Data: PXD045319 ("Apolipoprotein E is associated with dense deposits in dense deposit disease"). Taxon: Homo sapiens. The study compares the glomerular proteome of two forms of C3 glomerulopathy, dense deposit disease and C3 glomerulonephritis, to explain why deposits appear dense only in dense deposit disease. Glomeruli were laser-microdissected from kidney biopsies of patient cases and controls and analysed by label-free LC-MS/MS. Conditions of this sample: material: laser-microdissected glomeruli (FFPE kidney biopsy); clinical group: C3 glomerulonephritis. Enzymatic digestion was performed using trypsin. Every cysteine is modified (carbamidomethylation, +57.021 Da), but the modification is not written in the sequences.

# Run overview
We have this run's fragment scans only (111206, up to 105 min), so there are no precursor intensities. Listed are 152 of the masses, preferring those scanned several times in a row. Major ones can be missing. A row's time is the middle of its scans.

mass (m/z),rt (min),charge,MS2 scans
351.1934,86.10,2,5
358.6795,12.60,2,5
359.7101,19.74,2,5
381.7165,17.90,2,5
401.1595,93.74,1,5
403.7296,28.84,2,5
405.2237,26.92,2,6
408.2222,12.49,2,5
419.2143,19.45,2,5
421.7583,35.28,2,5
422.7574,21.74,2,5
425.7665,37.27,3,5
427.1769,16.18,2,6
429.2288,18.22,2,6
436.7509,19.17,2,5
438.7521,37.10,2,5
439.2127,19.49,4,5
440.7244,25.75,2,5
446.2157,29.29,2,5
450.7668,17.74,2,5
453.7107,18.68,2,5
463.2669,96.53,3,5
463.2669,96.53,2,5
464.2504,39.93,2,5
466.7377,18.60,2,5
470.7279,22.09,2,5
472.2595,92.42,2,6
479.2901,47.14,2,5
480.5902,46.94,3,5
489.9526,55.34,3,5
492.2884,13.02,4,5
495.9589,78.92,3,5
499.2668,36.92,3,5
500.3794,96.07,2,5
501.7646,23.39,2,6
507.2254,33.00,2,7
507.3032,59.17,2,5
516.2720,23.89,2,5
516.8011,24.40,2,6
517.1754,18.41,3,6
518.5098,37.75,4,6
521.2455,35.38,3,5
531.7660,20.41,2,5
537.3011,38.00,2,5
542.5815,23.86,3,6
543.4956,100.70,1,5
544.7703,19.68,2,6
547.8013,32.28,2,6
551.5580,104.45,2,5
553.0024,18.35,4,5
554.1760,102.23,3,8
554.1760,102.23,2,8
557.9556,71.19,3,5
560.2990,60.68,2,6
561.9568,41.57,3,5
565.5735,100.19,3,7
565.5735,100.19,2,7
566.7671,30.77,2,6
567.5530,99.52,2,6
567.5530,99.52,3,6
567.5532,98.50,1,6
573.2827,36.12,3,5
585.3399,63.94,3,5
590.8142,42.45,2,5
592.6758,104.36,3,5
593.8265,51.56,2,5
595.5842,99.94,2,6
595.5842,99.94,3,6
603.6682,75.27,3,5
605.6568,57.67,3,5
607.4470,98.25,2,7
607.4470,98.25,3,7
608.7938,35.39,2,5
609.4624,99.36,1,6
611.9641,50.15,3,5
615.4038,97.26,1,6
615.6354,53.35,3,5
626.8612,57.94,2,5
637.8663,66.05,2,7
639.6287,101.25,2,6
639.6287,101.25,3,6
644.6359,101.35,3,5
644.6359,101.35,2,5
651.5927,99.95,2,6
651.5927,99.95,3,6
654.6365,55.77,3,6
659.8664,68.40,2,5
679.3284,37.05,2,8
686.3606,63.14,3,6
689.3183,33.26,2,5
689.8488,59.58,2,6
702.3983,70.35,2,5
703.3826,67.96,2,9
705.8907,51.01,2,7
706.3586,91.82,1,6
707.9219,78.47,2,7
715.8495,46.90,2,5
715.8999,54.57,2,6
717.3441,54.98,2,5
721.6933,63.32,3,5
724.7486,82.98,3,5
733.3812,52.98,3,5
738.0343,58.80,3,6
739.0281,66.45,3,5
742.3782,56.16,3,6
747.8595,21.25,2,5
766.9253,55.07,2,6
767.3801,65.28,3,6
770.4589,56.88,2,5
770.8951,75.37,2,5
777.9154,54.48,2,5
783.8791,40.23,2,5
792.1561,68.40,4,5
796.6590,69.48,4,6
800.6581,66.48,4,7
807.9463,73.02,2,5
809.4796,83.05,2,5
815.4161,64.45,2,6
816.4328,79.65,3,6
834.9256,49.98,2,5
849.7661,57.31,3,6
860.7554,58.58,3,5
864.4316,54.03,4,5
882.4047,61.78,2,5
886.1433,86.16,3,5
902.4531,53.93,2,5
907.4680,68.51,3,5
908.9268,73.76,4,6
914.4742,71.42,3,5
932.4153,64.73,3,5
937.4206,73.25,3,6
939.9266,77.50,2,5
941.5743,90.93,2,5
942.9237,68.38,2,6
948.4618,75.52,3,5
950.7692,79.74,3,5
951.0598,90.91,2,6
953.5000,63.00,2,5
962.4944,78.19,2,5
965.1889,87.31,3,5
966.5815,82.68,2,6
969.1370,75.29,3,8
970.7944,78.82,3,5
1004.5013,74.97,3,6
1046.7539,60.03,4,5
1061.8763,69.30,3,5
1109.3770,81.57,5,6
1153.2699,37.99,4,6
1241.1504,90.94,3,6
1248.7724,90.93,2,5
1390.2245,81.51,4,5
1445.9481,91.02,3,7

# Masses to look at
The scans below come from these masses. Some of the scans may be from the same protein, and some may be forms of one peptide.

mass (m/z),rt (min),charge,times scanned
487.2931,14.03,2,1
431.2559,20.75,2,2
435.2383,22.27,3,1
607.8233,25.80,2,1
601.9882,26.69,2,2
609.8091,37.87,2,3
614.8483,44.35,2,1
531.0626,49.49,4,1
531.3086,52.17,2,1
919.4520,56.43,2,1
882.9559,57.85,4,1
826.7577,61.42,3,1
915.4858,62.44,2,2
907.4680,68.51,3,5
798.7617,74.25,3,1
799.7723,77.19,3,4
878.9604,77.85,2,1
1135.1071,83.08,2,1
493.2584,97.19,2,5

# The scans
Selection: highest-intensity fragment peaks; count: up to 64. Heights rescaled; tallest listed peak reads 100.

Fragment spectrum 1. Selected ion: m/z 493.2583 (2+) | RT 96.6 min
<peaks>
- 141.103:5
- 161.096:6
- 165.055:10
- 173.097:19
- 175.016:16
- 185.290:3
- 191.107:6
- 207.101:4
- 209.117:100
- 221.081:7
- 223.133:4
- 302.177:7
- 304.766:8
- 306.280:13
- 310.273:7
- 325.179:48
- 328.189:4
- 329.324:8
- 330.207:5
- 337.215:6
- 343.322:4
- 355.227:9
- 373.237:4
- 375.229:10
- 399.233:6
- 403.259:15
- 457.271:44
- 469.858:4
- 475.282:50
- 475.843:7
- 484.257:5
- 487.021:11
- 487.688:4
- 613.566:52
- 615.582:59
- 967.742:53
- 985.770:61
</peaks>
Possible identities: no confident match

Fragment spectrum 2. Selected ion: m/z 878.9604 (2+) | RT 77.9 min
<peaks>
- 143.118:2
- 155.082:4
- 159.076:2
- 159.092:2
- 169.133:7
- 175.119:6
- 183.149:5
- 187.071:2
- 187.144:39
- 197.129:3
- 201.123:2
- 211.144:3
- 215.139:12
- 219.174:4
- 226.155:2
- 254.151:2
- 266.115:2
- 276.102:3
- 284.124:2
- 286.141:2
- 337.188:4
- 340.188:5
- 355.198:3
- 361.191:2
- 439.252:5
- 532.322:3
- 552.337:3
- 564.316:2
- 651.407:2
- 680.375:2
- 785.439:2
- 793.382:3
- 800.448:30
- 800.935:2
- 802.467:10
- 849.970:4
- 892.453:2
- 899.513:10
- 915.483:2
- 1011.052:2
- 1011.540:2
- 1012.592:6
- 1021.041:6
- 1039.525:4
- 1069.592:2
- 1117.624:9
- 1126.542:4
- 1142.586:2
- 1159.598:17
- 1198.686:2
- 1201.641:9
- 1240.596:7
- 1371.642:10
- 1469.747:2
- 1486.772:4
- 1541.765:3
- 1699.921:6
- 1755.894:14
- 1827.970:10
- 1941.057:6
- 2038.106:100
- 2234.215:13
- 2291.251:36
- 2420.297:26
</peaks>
Possible identities:
* GELGDSWIVPLDNLTK - 60%
Protein: Podocalyxin (PODXL, O00592), if the peptide is right
Interpreted peaks:
a2+	159.076
immonium W	159.092
b2+	187.071
y7+	800.448
y8+	899.513
y9+	1012.592
y10+	1198.686
y15+	1699.921

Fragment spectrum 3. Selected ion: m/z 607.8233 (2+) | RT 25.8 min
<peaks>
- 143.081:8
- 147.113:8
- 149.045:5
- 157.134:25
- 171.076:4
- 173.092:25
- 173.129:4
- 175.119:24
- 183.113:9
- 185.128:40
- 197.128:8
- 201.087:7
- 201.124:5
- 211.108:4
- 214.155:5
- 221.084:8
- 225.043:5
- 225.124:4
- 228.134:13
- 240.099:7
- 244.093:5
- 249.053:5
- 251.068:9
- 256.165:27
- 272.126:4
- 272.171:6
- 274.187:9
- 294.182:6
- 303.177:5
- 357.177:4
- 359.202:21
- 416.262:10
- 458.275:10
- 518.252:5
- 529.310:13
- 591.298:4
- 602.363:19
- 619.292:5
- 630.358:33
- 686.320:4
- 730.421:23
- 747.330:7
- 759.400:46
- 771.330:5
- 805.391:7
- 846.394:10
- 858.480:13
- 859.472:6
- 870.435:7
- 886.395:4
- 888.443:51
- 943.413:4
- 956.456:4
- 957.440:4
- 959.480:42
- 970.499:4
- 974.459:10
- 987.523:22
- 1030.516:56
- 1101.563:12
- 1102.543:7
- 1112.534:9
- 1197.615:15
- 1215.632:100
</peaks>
Possible identities:
* LAAAEETAVSPR - 99%
Protein: Protein PAXX (PAXX, Q9BUH6)
Interpreted peaks:
int AA	143.081
a2+	157.134
int TA	173.092
y1+	175.119
b2+	185.128
int AE	201.087
b3+	256.165
int AAE	272.126
y2+	272.171
y3+	359.202
y4+	458.275
y5+	529.310
y6+	630.358
y7+	759.400
y8-H2O+	870.435
y8+	888.443
y9+	959.480
y10+	1030.516
y11+	1101.563

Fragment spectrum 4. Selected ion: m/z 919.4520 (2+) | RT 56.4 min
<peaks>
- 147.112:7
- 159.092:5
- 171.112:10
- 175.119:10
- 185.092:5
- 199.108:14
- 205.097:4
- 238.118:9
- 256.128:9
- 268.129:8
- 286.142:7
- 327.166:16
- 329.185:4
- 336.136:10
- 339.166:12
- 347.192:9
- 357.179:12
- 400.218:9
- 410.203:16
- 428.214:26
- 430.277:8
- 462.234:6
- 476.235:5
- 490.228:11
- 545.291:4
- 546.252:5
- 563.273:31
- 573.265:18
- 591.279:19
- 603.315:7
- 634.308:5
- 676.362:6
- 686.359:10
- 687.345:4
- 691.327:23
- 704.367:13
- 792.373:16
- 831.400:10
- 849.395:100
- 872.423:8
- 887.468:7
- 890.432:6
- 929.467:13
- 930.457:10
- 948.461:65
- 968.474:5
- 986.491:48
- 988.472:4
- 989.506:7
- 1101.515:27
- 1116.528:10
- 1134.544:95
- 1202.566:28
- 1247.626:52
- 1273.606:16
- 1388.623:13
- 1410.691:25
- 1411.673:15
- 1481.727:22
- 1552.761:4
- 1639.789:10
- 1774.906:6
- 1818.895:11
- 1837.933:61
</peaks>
Possible identities:
* TPSAAYLWVGTGASEAEK - 99%
Protein: Gelsolin (GSN, P06396)
Interpreted peaks:
y1+	147.112
immonium W	159.092
a2+	171.112
int PS	185.092
b2+	199.108
int PSA-H2O	238.118
int PSA	256.128
b3-H2O+	268.129
b3+	286.142
int PSAA	327.166
y3-H2O+	329.185
b4-H2O+	339.166
y3+	347.192
b4+	357.179
a5+	400.218
b5-H2O+	410.203
b5+	428.214
y4+	476.235
int PSAAY	490.228
y5+	563.273
b6-H2O+	573.265
b6+	591.279
int PSAAYL	603.315
y6+	634.308
a7+	676.362
b7-H2O+	686.359
y7+	691.327
b7+	704.367
y8+	792.373
y9+	849.395
b8-H2O+	872.423
b8+	890.432
y10-H2O+	930.457
y10+	948.461
b9+	989.506
y11-H2O+	1116.528
y11+	1134.544
y12+	1247.626
y13+	1410.691
y14+	1481.727
y15+	1552.761
y16+	1639.789

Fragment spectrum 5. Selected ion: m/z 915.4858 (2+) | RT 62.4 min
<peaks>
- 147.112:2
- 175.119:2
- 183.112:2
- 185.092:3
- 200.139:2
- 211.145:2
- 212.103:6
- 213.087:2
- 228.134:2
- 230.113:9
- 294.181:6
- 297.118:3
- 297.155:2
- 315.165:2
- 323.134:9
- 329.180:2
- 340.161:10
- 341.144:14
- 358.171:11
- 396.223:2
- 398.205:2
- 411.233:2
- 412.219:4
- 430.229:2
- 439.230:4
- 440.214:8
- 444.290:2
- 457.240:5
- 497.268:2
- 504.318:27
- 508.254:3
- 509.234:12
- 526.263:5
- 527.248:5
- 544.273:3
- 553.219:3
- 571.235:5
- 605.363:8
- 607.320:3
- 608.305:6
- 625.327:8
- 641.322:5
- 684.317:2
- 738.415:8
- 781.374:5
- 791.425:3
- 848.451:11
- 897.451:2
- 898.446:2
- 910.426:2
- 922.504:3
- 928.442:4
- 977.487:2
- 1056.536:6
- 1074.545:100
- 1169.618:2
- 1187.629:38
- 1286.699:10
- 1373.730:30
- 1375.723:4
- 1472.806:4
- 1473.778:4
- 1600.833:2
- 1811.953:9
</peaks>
Possible identities:
* QTQVSVLPEGGETPLFK - 99%
Protein: Gelsolin (GSN, P06396)
Interpreted peaks:
y1+	147.112
int QV-CO	200.139
int LP	211.145
b2-H2O+	212.103
b2-NH3+	213.087
int QV	228.134
b2+	230.113
y2+	294.181
int QVS-H2O	297.155
int QVS	315.165
int TQV	329.180
b3-H2O+	340.161
b3-NH3+	341.144
b3+	358.171
b4-H2O+	439.230
b4-NH3+	440.214
b4+	457.240
y4+	504.318
b5-H2O+	526.263
b5-NH3+	527.248
b5+	544.273
int PEGGET	571.235
y5+	605.363
b6-H2O+	625.327
b7-H2O+	738.415
y7+	791.425
y8+	848.451
y9+	977.487
y10-H2O+	1056.536
y10+	1074.545
y11-H2O+	1169.618
y11+	1187.629
y12+	1286.699
y13+	1373.730
y14+	1472.806

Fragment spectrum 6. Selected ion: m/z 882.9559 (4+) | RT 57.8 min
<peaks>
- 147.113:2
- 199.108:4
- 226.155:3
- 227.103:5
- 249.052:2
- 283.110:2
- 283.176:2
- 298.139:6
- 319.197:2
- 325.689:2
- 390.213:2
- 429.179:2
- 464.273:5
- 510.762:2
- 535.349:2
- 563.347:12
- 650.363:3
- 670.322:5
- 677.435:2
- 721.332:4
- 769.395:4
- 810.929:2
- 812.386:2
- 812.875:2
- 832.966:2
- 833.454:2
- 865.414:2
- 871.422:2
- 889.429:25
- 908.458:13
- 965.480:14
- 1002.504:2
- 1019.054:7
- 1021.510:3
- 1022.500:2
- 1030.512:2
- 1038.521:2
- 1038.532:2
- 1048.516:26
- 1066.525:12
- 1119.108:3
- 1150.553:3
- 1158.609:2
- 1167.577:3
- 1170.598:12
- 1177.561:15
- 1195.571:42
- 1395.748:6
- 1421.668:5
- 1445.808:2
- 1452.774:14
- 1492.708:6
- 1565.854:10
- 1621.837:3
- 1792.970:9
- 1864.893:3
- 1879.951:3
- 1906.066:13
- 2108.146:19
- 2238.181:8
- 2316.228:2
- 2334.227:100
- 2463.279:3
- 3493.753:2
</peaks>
Possible identities:
* ARVHVSEEGTEPEAMLQVLGPKPALPAGTEDTAK - 98%
Protein: Gelsolin (GSN, P06396)
Interpreted peaks:
y1+	147.113
int EP-CO	199.108
int PK	226.155
int EP	227.103
int GPK	283.176
int PEA	298.139
y3+	319.197
b6++	325.689
b7++	390.213
int PEAM	429.179
b4+	464.273
a5+	535.349
b5+	563.347
b6+	650.363
int PEAMLQ	670.322
y7+	721.332
b15++	812.386
y17++	832.966
y9-H2O+	871.422
y9+	889.429
b8+	908.458
b9+	965.480
y10+	1002.504
y20++	1019.054
b19-NH3++	1030.512
a10+	1038.532
b10-H2O+	1048.516
b10+	1066.525
y22++	1119.108
y23-H2O++	1158.609
a11+	1167.577
y12+	1170.598
b11-H2O+	1177.561
b11+	1195.571
y14+	1395.748
b13+	1421.668
y15+	1452.774
b14+	1492.708
y16+	1565.854
y18+	1792.970
b17+	1864.893
y19+	1906.066
y21+	2108.146
y23-H2O+	2316.228
y23+	2334.227
y24+	2463.279

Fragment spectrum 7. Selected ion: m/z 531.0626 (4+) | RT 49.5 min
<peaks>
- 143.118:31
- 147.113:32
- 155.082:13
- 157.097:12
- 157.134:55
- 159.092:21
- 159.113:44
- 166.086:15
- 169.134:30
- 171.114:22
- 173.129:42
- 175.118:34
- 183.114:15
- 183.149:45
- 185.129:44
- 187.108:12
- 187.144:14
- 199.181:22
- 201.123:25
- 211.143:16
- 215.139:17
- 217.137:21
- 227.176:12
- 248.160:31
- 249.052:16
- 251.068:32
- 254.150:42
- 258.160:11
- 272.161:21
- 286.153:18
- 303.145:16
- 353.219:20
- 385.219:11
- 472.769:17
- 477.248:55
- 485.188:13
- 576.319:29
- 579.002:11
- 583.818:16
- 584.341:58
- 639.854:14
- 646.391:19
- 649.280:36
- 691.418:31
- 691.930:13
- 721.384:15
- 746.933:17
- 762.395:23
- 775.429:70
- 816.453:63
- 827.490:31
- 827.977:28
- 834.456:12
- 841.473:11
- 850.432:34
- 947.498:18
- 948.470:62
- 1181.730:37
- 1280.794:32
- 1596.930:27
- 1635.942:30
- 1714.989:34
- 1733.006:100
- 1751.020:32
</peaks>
Possible identities:
* LASVPGSQTVVVK[Methyl]EITIHTK - 85%
Protein: Podocalyxin (PODXL, O00592)
Interpreted peaks:
y1+	147.113
a2+	157.134
b2+	185.129
y2+	248.160
b3-H2O+	254.150
b3+	272.161
b4-H2O+	353.219
y3+	385.219
y16+++	584.341
y12++	691.418
y13-NH3++	746.933
y15++	827.490
y7+	841.473
y10+	1181.730
y11+	1280.794
y14+	1596.930
y15-H2O+	1635.942
y16-H2O+	1733.006
y16+	1751.020

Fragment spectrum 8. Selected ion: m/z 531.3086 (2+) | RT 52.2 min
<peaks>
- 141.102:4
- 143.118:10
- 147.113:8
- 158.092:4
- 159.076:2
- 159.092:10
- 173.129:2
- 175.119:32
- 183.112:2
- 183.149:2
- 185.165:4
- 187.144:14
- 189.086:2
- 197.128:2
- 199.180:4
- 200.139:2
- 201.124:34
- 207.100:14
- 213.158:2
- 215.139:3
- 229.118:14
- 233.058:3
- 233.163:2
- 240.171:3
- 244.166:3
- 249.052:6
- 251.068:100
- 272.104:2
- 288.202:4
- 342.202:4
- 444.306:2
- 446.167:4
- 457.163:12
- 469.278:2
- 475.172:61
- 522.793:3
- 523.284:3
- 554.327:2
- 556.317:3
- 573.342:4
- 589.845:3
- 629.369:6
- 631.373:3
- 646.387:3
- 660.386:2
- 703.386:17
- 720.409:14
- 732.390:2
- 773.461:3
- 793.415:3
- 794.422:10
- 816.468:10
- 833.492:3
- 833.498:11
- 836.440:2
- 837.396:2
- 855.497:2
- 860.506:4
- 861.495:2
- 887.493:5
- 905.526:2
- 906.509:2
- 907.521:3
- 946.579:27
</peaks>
Possible identities:
* DIIFELRR - 99%
Protein: Engulfment and cell motility protein 2 (ELMO2, Q96JJ3) (or a close relative)
Interpreted peaks:
y1-NH3+	158.092
y1+	175.119
a2+	201.124
b2+	229.118
b3+	342.202
y3+	444.306
prec-NH3++	522.793
y4-NH3+	556.317
y4+	573.342
y5-NH3+	703.386
y5+	720.409
y6-NH3+	816.468
y6+	833.498
b7+	887.493
y7+	946.579

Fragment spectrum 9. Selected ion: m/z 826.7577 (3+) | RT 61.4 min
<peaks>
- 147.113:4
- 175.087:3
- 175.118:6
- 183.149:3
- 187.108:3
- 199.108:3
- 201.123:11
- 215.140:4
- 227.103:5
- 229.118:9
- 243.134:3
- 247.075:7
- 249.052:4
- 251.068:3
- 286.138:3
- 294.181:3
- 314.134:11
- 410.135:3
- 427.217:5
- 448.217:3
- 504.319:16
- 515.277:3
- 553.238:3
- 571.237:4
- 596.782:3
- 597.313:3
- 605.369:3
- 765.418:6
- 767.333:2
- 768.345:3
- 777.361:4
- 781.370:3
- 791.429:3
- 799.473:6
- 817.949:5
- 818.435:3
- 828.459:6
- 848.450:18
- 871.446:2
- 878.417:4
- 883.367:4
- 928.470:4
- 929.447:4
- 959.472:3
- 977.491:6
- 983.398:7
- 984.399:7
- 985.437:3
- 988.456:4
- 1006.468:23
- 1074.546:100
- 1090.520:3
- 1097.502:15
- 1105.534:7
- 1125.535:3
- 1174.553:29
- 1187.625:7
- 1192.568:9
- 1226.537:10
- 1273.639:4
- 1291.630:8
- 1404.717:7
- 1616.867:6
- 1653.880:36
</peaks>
Relative to scan 5, this peptide measures about 648.29 Da heavier. Recurring here: that scan's y2+, y4+, y5+, y7+, y8+, y9+, y10+ and y11+. Shifted by that mass: that scan's b2+ to 878.417 (b7+ here), b3+ to 1006.468 (b8+ here), b4+ to 1105.534 (b9+ here), b5+ to 1192.568 (b10+ here).
Possible identities:
* MDYPK[Methyl]QTQVSVLPEGGETPLFK - 85%
Protein: Gelsolin (GSN, P06396)
Interpreted peaks:
y1+	147.113
int VS	187.108
int TP	199.108
int PE	227.103
b2+	247.075
y2+	294.181
b3+	410.135
y4+	504.319
int PEGGET	571.237
b10++	596.782
y5+	605.369
b6+	777.361
y7+	791.429
y8+	848.450
b7+	878.417
y9-H2O+	959.472
y9+	977.491
b8-H2O+	988.456
b8+	1006.468
y10+	1074.546
b9+	1105.534
b10-H2O+	1174.553
y11+	1187.625
b10+	1192.568
b11-H2O+	1273.639
b11+	1291.630
b12+	1404.717

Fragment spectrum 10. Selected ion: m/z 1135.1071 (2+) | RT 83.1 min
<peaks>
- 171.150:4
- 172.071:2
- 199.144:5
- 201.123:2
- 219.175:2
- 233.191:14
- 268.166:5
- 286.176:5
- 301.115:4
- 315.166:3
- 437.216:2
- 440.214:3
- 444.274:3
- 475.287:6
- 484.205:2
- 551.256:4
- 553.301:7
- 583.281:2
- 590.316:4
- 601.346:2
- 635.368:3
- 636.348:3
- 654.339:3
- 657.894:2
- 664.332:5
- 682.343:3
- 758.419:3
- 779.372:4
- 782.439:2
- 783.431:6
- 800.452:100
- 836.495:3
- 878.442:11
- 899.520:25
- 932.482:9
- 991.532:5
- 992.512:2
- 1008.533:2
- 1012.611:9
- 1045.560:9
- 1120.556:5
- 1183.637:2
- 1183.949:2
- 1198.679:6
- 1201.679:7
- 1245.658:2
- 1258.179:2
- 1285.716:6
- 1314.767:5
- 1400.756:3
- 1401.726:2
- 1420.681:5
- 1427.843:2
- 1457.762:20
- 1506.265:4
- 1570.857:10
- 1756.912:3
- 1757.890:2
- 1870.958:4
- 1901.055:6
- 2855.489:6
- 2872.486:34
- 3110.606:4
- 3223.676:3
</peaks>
Possible identities:
* VVSLNGELGDSWIVPLDNLTK - 99%
Protein: Podocalyxin (PODXL, O00592)
Interpreted peaks:
a2+	171.150
int NG	172.071
b2+	199.144
int SL	201.123
b3-H2O+	268.166
b3+	286.176
int NGE	301.115
int SLN	315.166
int PLDN	440.214
y4+	475.287
b6-NH3+	553.301
y5+	590.316
b7-NH3+	682.343
y7-H2O+	782.439
y7-NH3+	783.431
y7+	800.452
y8+	899.520
y9+	1012.611
y10+	1198.679
y11+	1285.716
y12+	1400.756
y13+	1457.762
y14+	1570.857
y16+	1756.912
y17+	1870.958

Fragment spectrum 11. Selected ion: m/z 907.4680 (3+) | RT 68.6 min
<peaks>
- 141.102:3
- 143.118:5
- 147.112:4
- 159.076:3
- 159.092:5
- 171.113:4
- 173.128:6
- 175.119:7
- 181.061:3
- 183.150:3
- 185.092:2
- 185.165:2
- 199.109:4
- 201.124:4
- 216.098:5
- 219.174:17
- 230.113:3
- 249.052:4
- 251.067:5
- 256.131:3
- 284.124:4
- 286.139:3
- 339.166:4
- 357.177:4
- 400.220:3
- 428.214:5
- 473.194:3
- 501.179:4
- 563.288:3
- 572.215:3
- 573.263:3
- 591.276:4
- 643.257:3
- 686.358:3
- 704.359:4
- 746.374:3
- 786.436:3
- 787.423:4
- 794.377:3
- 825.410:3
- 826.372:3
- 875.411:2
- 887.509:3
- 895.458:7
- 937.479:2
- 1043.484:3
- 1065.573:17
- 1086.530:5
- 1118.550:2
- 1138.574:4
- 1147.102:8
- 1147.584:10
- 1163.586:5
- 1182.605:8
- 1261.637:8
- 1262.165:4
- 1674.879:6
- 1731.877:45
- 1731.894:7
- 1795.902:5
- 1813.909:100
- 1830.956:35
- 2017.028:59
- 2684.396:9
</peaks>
Against scan 4, this peptide measures about 882.49 Da heavier. Shared peaks include scan 4's b2+, b3+, b4+, b5+, b6+ and b7+. Shifted by that mass: that scan's y8+ to 1674.879 (y16+ here), y9+ to 1731.894 (y17+ here), y10+ to 1830.956 (y18+ here), y11+ to 2017.028 (y19+ here).
Possible identities:
* TPSAAYLWVGTGASEAEK[Methyl]TGAQELLR - 70%
* TPSAAYLWVGTGASEAE[Methyl]KTGAQELLR - 10%
* TPSAAYLWVGTGASE[Methyl]AEKTGAQELLR - 5%
Protein: Gelsolin (GSN, P06396)
Interpreted peaks, taking the likeliest candidate:
int SA	159.076
immonium W	159.092
a2+	171.113
y1+	175.119
int PS	185.092
b2+	199.109
int GTG	216.098
int SAA	230.113
int PSA	256.131
b3+	286.139
b4-H2O+	339.166
b4+	357.177
a5+	400.220
b5+	428.214
b6-H2O+	573.263
b6+	591.276
b7-H2O+	686.358
b7+	704.359
y7+	786.436
y15++	787.423
y8+	887.509
y20++	1065.573
y21-NH3++	1138.574
y21++	1147.102
b11+	1147.584
y22++	1182.605
y24++	1261.637
y16+	1674.879
y17+	1731.894
y18-NH3+	1813.909
y18+	1830.956
y19+	2017.028

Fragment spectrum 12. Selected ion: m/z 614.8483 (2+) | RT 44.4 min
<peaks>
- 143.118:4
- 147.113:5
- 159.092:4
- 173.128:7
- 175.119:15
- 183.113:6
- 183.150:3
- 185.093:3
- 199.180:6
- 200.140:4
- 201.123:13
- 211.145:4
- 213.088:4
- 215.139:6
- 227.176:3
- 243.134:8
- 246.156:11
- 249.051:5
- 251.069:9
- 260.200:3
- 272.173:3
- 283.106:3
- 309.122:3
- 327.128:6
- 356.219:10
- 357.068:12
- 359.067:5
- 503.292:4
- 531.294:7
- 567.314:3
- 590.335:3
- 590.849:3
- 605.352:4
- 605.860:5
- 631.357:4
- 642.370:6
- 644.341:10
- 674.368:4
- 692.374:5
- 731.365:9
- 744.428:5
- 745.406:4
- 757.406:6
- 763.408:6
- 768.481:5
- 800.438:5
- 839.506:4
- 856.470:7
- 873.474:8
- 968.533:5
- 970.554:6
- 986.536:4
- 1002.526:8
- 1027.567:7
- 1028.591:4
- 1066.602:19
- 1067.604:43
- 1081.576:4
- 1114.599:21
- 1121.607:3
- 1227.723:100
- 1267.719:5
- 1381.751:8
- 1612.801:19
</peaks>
Possible identities:
* LLEAQSHFRK - 45%
* LLEALQEEKR - 15%
Protein: Spectrin alpha chain, non-erythrocytic 1 (SPTAN1, Q13813), if the peptide is right
Interpreted peaks, taking the likeliest candidate:
y1+	147.113
a2+	199.180
b2+	227.176
b3+	356.219
y5+	674.368
y7+	873.474
y8+	1002.526

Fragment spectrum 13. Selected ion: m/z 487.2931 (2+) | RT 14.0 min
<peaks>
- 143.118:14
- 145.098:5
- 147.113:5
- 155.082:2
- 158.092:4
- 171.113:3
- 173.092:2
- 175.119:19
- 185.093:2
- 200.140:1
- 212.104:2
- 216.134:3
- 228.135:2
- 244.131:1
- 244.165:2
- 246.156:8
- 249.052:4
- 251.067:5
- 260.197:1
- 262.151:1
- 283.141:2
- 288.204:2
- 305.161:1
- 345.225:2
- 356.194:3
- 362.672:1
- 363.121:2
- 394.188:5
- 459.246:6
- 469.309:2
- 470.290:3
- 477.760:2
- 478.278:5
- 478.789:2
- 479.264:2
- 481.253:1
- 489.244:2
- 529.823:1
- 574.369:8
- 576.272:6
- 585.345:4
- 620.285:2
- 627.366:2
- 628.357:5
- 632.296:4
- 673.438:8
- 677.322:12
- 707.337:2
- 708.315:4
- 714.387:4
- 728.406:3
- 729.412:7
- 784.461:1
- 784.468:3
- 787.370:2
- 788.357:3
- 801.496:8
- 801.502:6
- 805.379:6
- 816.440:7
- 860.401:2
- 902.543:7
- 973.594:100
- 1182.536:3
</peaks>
Possible identities:
* ATQVSK[Methyl]GIR - 90%
Protein: Gelsolin (GSN, P06396)
Interpreted peaks:
a2+	145.098
b2-H2O+	155.082
y1-NH3+	158.092
b2+	173.092
y1+	175.119
b3-H2O+	283.141
y2+	288.204
y3+	345.225
y5+	574.369
y6+	673.438
y7-NH3+	784.468
y7+	801.496
y8+	902.543

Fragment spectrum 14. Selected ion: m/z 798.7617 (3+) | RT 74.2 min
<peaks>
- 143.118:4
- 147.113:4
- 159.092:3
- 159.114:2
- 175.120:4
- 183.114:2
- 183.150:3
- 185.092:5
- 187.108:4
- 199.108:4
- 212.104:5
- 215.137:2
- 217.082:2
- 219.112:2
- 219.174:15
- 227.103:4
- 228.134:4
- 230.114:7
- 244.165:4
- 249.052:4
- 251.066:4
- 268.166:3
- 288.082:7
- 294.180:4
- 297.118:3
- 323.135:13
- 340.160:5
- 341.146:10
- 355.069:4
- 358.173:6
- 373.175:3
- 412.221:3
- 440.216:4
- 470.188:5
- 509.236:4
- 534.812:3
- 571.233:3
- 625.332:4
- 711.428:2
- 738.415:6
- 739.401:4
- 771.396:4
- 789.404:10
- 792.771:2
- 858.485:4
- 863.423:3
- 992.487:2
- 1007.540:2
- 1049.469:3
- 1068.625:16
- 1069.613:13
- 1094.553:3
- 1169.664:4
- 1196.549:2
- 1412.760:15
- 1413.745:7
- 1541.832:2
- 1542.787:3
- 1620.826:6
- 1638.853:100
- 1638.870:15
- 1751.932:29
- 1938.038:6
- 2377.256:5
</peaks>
Against scan 5, this peptide measures about 564.31 Da heavier. Recurring here: that scan's b2+, b3+, y1+ and y2+. Shifted by that mass: that scan's y4+ to 1068.625 (y8+ here), y5+ to 1169.664 (y9+ here), y8+ to 1412.760 (y12+ here), y10+ to 1638.853 (y14+ here), y11+ to 1751.932 (y15+ here).
Possible identities:
* QTQVSVLPEGGETPLFK[Methyl]QFFK - 85%
Protein: Gelsolin (GSN, P06396)
Interpreted peaks:
y1+	147.113
int VS-CO	159.114
int VS	187.108
int TP	199.108
b2-H2O+	212.104
int PE	227.103
int QV	228.134
b2+	230.114
y2+	294.180
b3-H2O+	340.160
b3-NH3+	341.146
b3+	358.173
b4-NH3+	440.216
int PEGGE	470.188
y8++	534.812
int PEGGET	571.233
b6-H2O+	625.332
y5+	711.428
b7-H2O+	738.415
b7-NH3+	739.401
y13++	771.396
prec-H2O+++	792.771
y6+	858.485
y8+	1068.625
y9+	1169.664
y12+	1412.760
y14-H2O+	1620.826
y14+	1638.853
y15+	1751.932
y17+	1938.038

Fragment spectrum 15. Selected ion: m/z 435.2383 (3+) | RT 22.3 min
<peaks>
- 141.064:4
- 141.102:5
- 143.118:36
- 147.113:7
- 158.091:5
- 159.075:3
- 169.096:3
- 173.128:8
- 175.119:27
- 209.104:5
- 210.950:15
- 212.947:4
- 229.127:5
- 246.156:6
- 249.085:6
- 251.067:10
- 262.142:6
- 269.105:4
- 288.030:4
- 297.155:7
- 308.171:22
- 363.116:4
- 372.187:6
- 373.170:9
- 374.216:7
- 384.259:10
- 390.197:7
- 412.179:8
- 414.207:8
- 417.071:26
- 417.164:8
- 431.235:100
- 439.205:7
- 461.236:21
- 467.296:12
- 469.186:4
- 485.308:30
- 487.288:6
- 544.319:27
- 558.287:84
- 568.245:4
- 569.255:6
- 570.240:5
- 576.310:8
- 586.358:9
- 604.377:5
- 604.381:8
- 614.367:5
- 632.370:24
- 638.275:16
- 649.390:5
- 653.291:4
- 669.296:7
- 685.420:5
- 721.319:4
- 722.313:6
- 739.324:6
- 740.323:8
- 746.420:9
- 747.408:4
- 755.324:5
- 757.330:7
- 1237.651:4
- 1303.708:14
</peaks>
Possible identities:
* AVK[Methyl]ATFNPAQDK - 85%
Protein: Podocalyxin (PODXL, O00592)
Interpreted peaks:
a2+	143.118
y1+	147.113
y2+	262.142
int PAQ	297.155
y3-H2O+	372.187
y3-NH3+	373.170
b4+	384.259
y3+	390.197
int PAQD	412.179
y4+	461.236
b5-H2O+	467.296
b5+	485.308
y5+	558.287
a6+	604.381
b6-H2O+	614.367
b6+	632.370
b7+	746.420
prec+	1303.708

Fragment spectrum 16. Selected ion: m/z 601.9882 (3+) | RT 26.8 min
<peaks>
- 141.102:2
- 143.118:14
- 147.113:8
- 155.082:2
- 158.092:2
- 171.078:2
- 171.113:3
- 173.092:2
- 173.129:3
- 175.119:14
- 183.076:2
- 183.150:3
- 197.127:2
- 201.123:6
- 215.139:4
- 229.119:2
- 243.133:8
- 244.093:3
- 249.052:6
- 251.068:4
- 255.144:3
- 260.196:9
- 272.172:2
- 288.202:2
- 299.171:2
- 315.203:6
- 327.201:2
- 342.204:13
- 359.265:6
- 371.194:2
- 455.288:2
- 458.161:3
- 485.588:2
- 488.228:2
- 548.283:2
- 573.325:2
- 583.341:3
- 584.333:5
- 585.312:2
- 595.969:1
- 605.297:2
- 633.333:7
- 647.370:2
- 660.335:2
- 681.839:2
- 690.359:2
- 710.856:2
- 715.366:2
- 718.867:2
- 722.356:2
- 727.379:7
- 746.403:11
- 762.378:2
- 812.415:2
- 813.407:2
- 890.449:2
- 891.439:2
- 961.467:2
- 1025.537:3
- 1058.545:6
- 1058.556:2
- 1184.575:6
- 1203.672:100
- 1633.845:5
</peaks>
Compared with scan 15, the neutral mass is about 500.25 Da heavier. Moved by the same mass: that scan's y1+ to 647.370 (y5+ here), y2+ to 762.378 (y6+ here), y3+ to 890.449 (y7+ here), y5+ to 1058.545 (y9+ here).
Possible identities:
* AVK[Methyl]ATFNPAQDK[Methyl]CGIR - 85%
Protein: Podocalyxin (PODXL, O00592)
Interpreted peaks:
a2+	143.118
y1-NH3+	158.092
b2+	171.113
y1+	175.119
y2+	288.202
y4-NH3+	488.228
y5+	647.370
y11++	660.335
y12++	710.856
y6+	762.378
y7+	890.449
b10-NH3+	1025.537
y9+	1058.545
y14+	1633.845

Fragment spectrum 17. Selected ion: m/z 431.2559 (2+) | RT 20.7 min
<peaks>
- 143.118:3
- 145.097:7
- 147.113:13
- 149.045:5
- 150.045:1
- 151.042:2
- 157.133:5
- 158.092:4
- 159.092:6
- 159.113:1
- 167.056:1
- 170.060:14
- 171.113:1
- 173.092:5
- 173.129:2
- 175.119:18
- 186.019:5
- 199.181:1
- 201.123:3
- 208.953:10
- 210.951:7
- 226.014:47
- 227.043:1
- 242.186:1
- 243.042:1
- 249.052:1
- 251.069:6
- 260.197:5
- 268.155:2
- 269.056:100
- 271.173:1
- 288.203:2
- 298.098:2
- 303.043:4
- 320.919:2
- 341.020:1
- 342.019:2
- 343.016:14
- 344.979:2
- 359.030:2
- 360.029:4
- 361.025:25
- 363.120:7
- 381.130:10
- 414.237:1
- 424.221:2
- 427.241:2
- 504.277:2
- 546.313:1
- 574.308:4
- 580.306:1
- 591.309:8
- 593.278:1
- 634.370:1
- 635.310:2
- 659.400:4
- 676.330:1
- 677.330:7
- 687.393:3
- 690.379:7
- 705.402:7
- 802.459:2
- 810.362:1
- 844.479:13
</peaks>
Possible identities:
* RAAQFLR - 90%
Protein: Cytoplasmic FMR1-interacting protein 1 (CYFIP1, Q7L576) (or a close relative)
Interpreted peaks:
y1-NH3+	158.092
y1+	175.119
y2-NH3+	271.173
y2+	288.203
b4+	427.241
a5+	546.313
b5+	574.308
y5+	634.370
a6+	659.400
b6+	687.393
y6+	705.402

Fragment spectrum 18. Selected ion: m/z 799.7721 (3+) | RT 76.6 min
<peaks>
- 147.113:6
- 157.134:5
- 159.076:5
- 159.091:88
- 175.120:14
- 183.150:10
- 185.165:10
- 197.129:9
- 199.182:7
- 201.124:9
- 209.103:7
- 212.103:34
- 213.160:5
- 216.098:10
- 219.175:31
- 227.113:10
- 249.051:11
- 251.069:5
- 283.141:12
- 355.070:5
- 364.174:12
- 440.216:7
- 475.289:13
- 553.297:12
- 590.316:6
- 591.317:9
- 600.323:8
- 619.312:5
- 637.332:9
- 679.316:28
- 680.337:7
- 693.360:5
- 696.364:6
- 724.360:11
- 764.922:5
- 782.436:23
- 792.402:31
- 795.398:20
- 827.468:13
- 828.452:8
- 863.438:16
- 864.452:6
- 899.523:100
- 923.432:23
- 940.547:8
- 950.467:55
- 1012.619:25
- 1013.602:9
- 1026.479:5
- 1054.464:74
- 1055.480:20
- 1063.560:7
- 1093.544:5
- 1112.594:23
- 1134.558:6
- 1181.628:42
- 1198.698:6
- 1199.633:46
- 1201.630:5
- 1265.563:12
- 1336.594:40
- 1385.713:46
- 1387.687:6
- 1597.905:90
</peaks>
Relative to scan 10, the neutral mass is about 128.09 Da heavier. Recurring here: that scan's y4+, y5+, y8+, y9+ and y10+.
Possible identities:
* KVVSLNGELGDSWIVPLDNLTK - 90%
Protein: Podocalyxin (PODXL, O00592)
Interpreted peaks:
y1+	147.113
immonium W	159.091
int PLDN	440.216
y4+	475.289
int PLDNL	553.297
y5+	590.316
b12-H2O++	591.317
b12++	600.323
b13++	693.360
y7-H2O+	782.436
b8+	827.468
y8+	899.523
b9+	940.547
y9+	1012.619
b11+	1112.594
b12-H2O+	1181.628
y10+	1198.698
b12+	1199.633
b13+	1385.713

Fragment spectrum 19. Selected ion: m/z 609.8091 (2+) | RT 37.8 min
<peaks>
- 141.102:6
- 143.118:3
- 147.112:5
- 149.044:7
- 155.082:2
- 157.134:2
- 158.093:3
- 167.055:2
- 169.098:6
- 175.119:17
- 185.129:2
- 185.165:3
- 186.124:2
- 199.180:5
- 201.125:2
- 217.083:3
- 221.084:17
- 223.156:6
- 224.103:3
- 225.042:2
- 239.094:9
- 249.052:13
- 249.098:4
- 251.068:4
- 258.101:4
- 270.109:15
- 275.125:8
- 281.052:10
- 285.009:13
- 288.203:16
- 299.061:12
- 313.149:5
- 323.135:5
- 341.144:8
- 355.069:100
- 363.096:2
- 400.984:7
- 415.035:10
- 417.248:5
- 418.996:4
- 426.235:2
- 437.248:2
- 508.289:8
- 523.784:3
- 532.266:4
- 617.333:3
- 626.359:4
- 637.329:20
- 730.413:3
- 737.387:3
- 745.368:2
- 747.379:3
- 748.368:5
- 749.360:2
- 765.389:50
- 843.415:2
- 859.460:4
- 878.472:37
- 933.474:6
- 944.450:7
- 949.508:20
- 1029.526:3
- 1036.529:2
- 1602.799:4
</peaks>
Possible identities:
* N[Deamidated]GPALQEAYVR - 98%
Protein: Drebrin-like protein (DBNL, Q9UJU6)
Interpreted peaks:
y1-NH3+	158.093
y1+	175.119
b3+	270.109
a4+	313.149
b4-H2O+	323.135
b4+	341.144
y3+	437.248
y4+	508.289
y9++	523.784
y5+	637.329
y6-H2O+	747.379
y6-NH3+	748.368
y6+	765.389
y7+	878.472
y8+	949.508
y9-NH3+	1029.526

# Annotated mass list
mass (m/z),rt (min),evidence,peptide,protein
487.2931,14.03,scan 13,ATQVSK[Methyl]GIR,GSN
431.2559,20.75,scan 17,RAAQFLR,CYFIP1 (or a close relative)
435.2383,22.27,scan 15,AVK[Methyl]ATFNPAQDK,PODXL
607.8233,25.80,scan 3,LAAAEETAVSPR,PAXX
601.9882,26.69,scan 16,AVK[Methyl]ATFNPAQDK[Methyl]CGIR,PODXL
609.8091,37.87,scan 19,N[Deamidated]GPALQEAYVR,DBNL
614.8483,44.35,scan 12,LLEAQSHFRK (only a guess),"SPTAN1, if the peptide is right"
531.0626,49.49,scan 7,LASVPGSQTVVVK[Methyl]EITIHTK,PODXL
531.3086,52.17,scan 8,DIIFELRR,ELMO2 (or a close relative)
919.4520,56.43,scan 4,TPSAAYLWVGTGASEAEK,GSN
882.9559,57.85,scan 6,ARVHVSEEGTEPEAMLQVLGPKPALPAGTEDTAK,GSN
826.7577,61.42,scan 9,MDYPK[Methyl]QTQVSVLPEGGETPLFK,GSN
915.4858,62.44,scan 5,QTQVSVLPEGGETPLFK,GSN
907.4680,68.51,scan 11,TPSAAYLWVGTGASEAEK[Methyl]TGAQELLR (site uncertain),GSN
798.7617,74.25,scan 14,QTQVSVLPEGGETPLFK[Methyl]QFFK,GSN
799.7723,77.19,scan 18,KVVSLNGELGDSWIVPLDNLTK,PODXL
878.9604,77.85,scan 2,GELGDSWIVPLDNLTK (uncertain),"PODXL, if the peptide is right"
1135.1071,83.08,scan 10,VVSLNGELGDSWIVPLDNLTK,PODXL
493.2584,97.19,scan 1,no label,-

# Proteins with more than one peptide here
- Scans 4, 5, 6, 9, 11, 13 and 14: 7 peptides of Gelsolin (GSN, P06396). These scans cover residues 240-248, 256-289, 369-394 and 598-623 of its 782 residues.
- Scans 7, 10, 15, 16 and 18: 5 peptides of Podocalyxin (PODXL, O00592). These scans cover residues 383-418 and 526-547 of its 558 residues. Scan 2 may belong here too.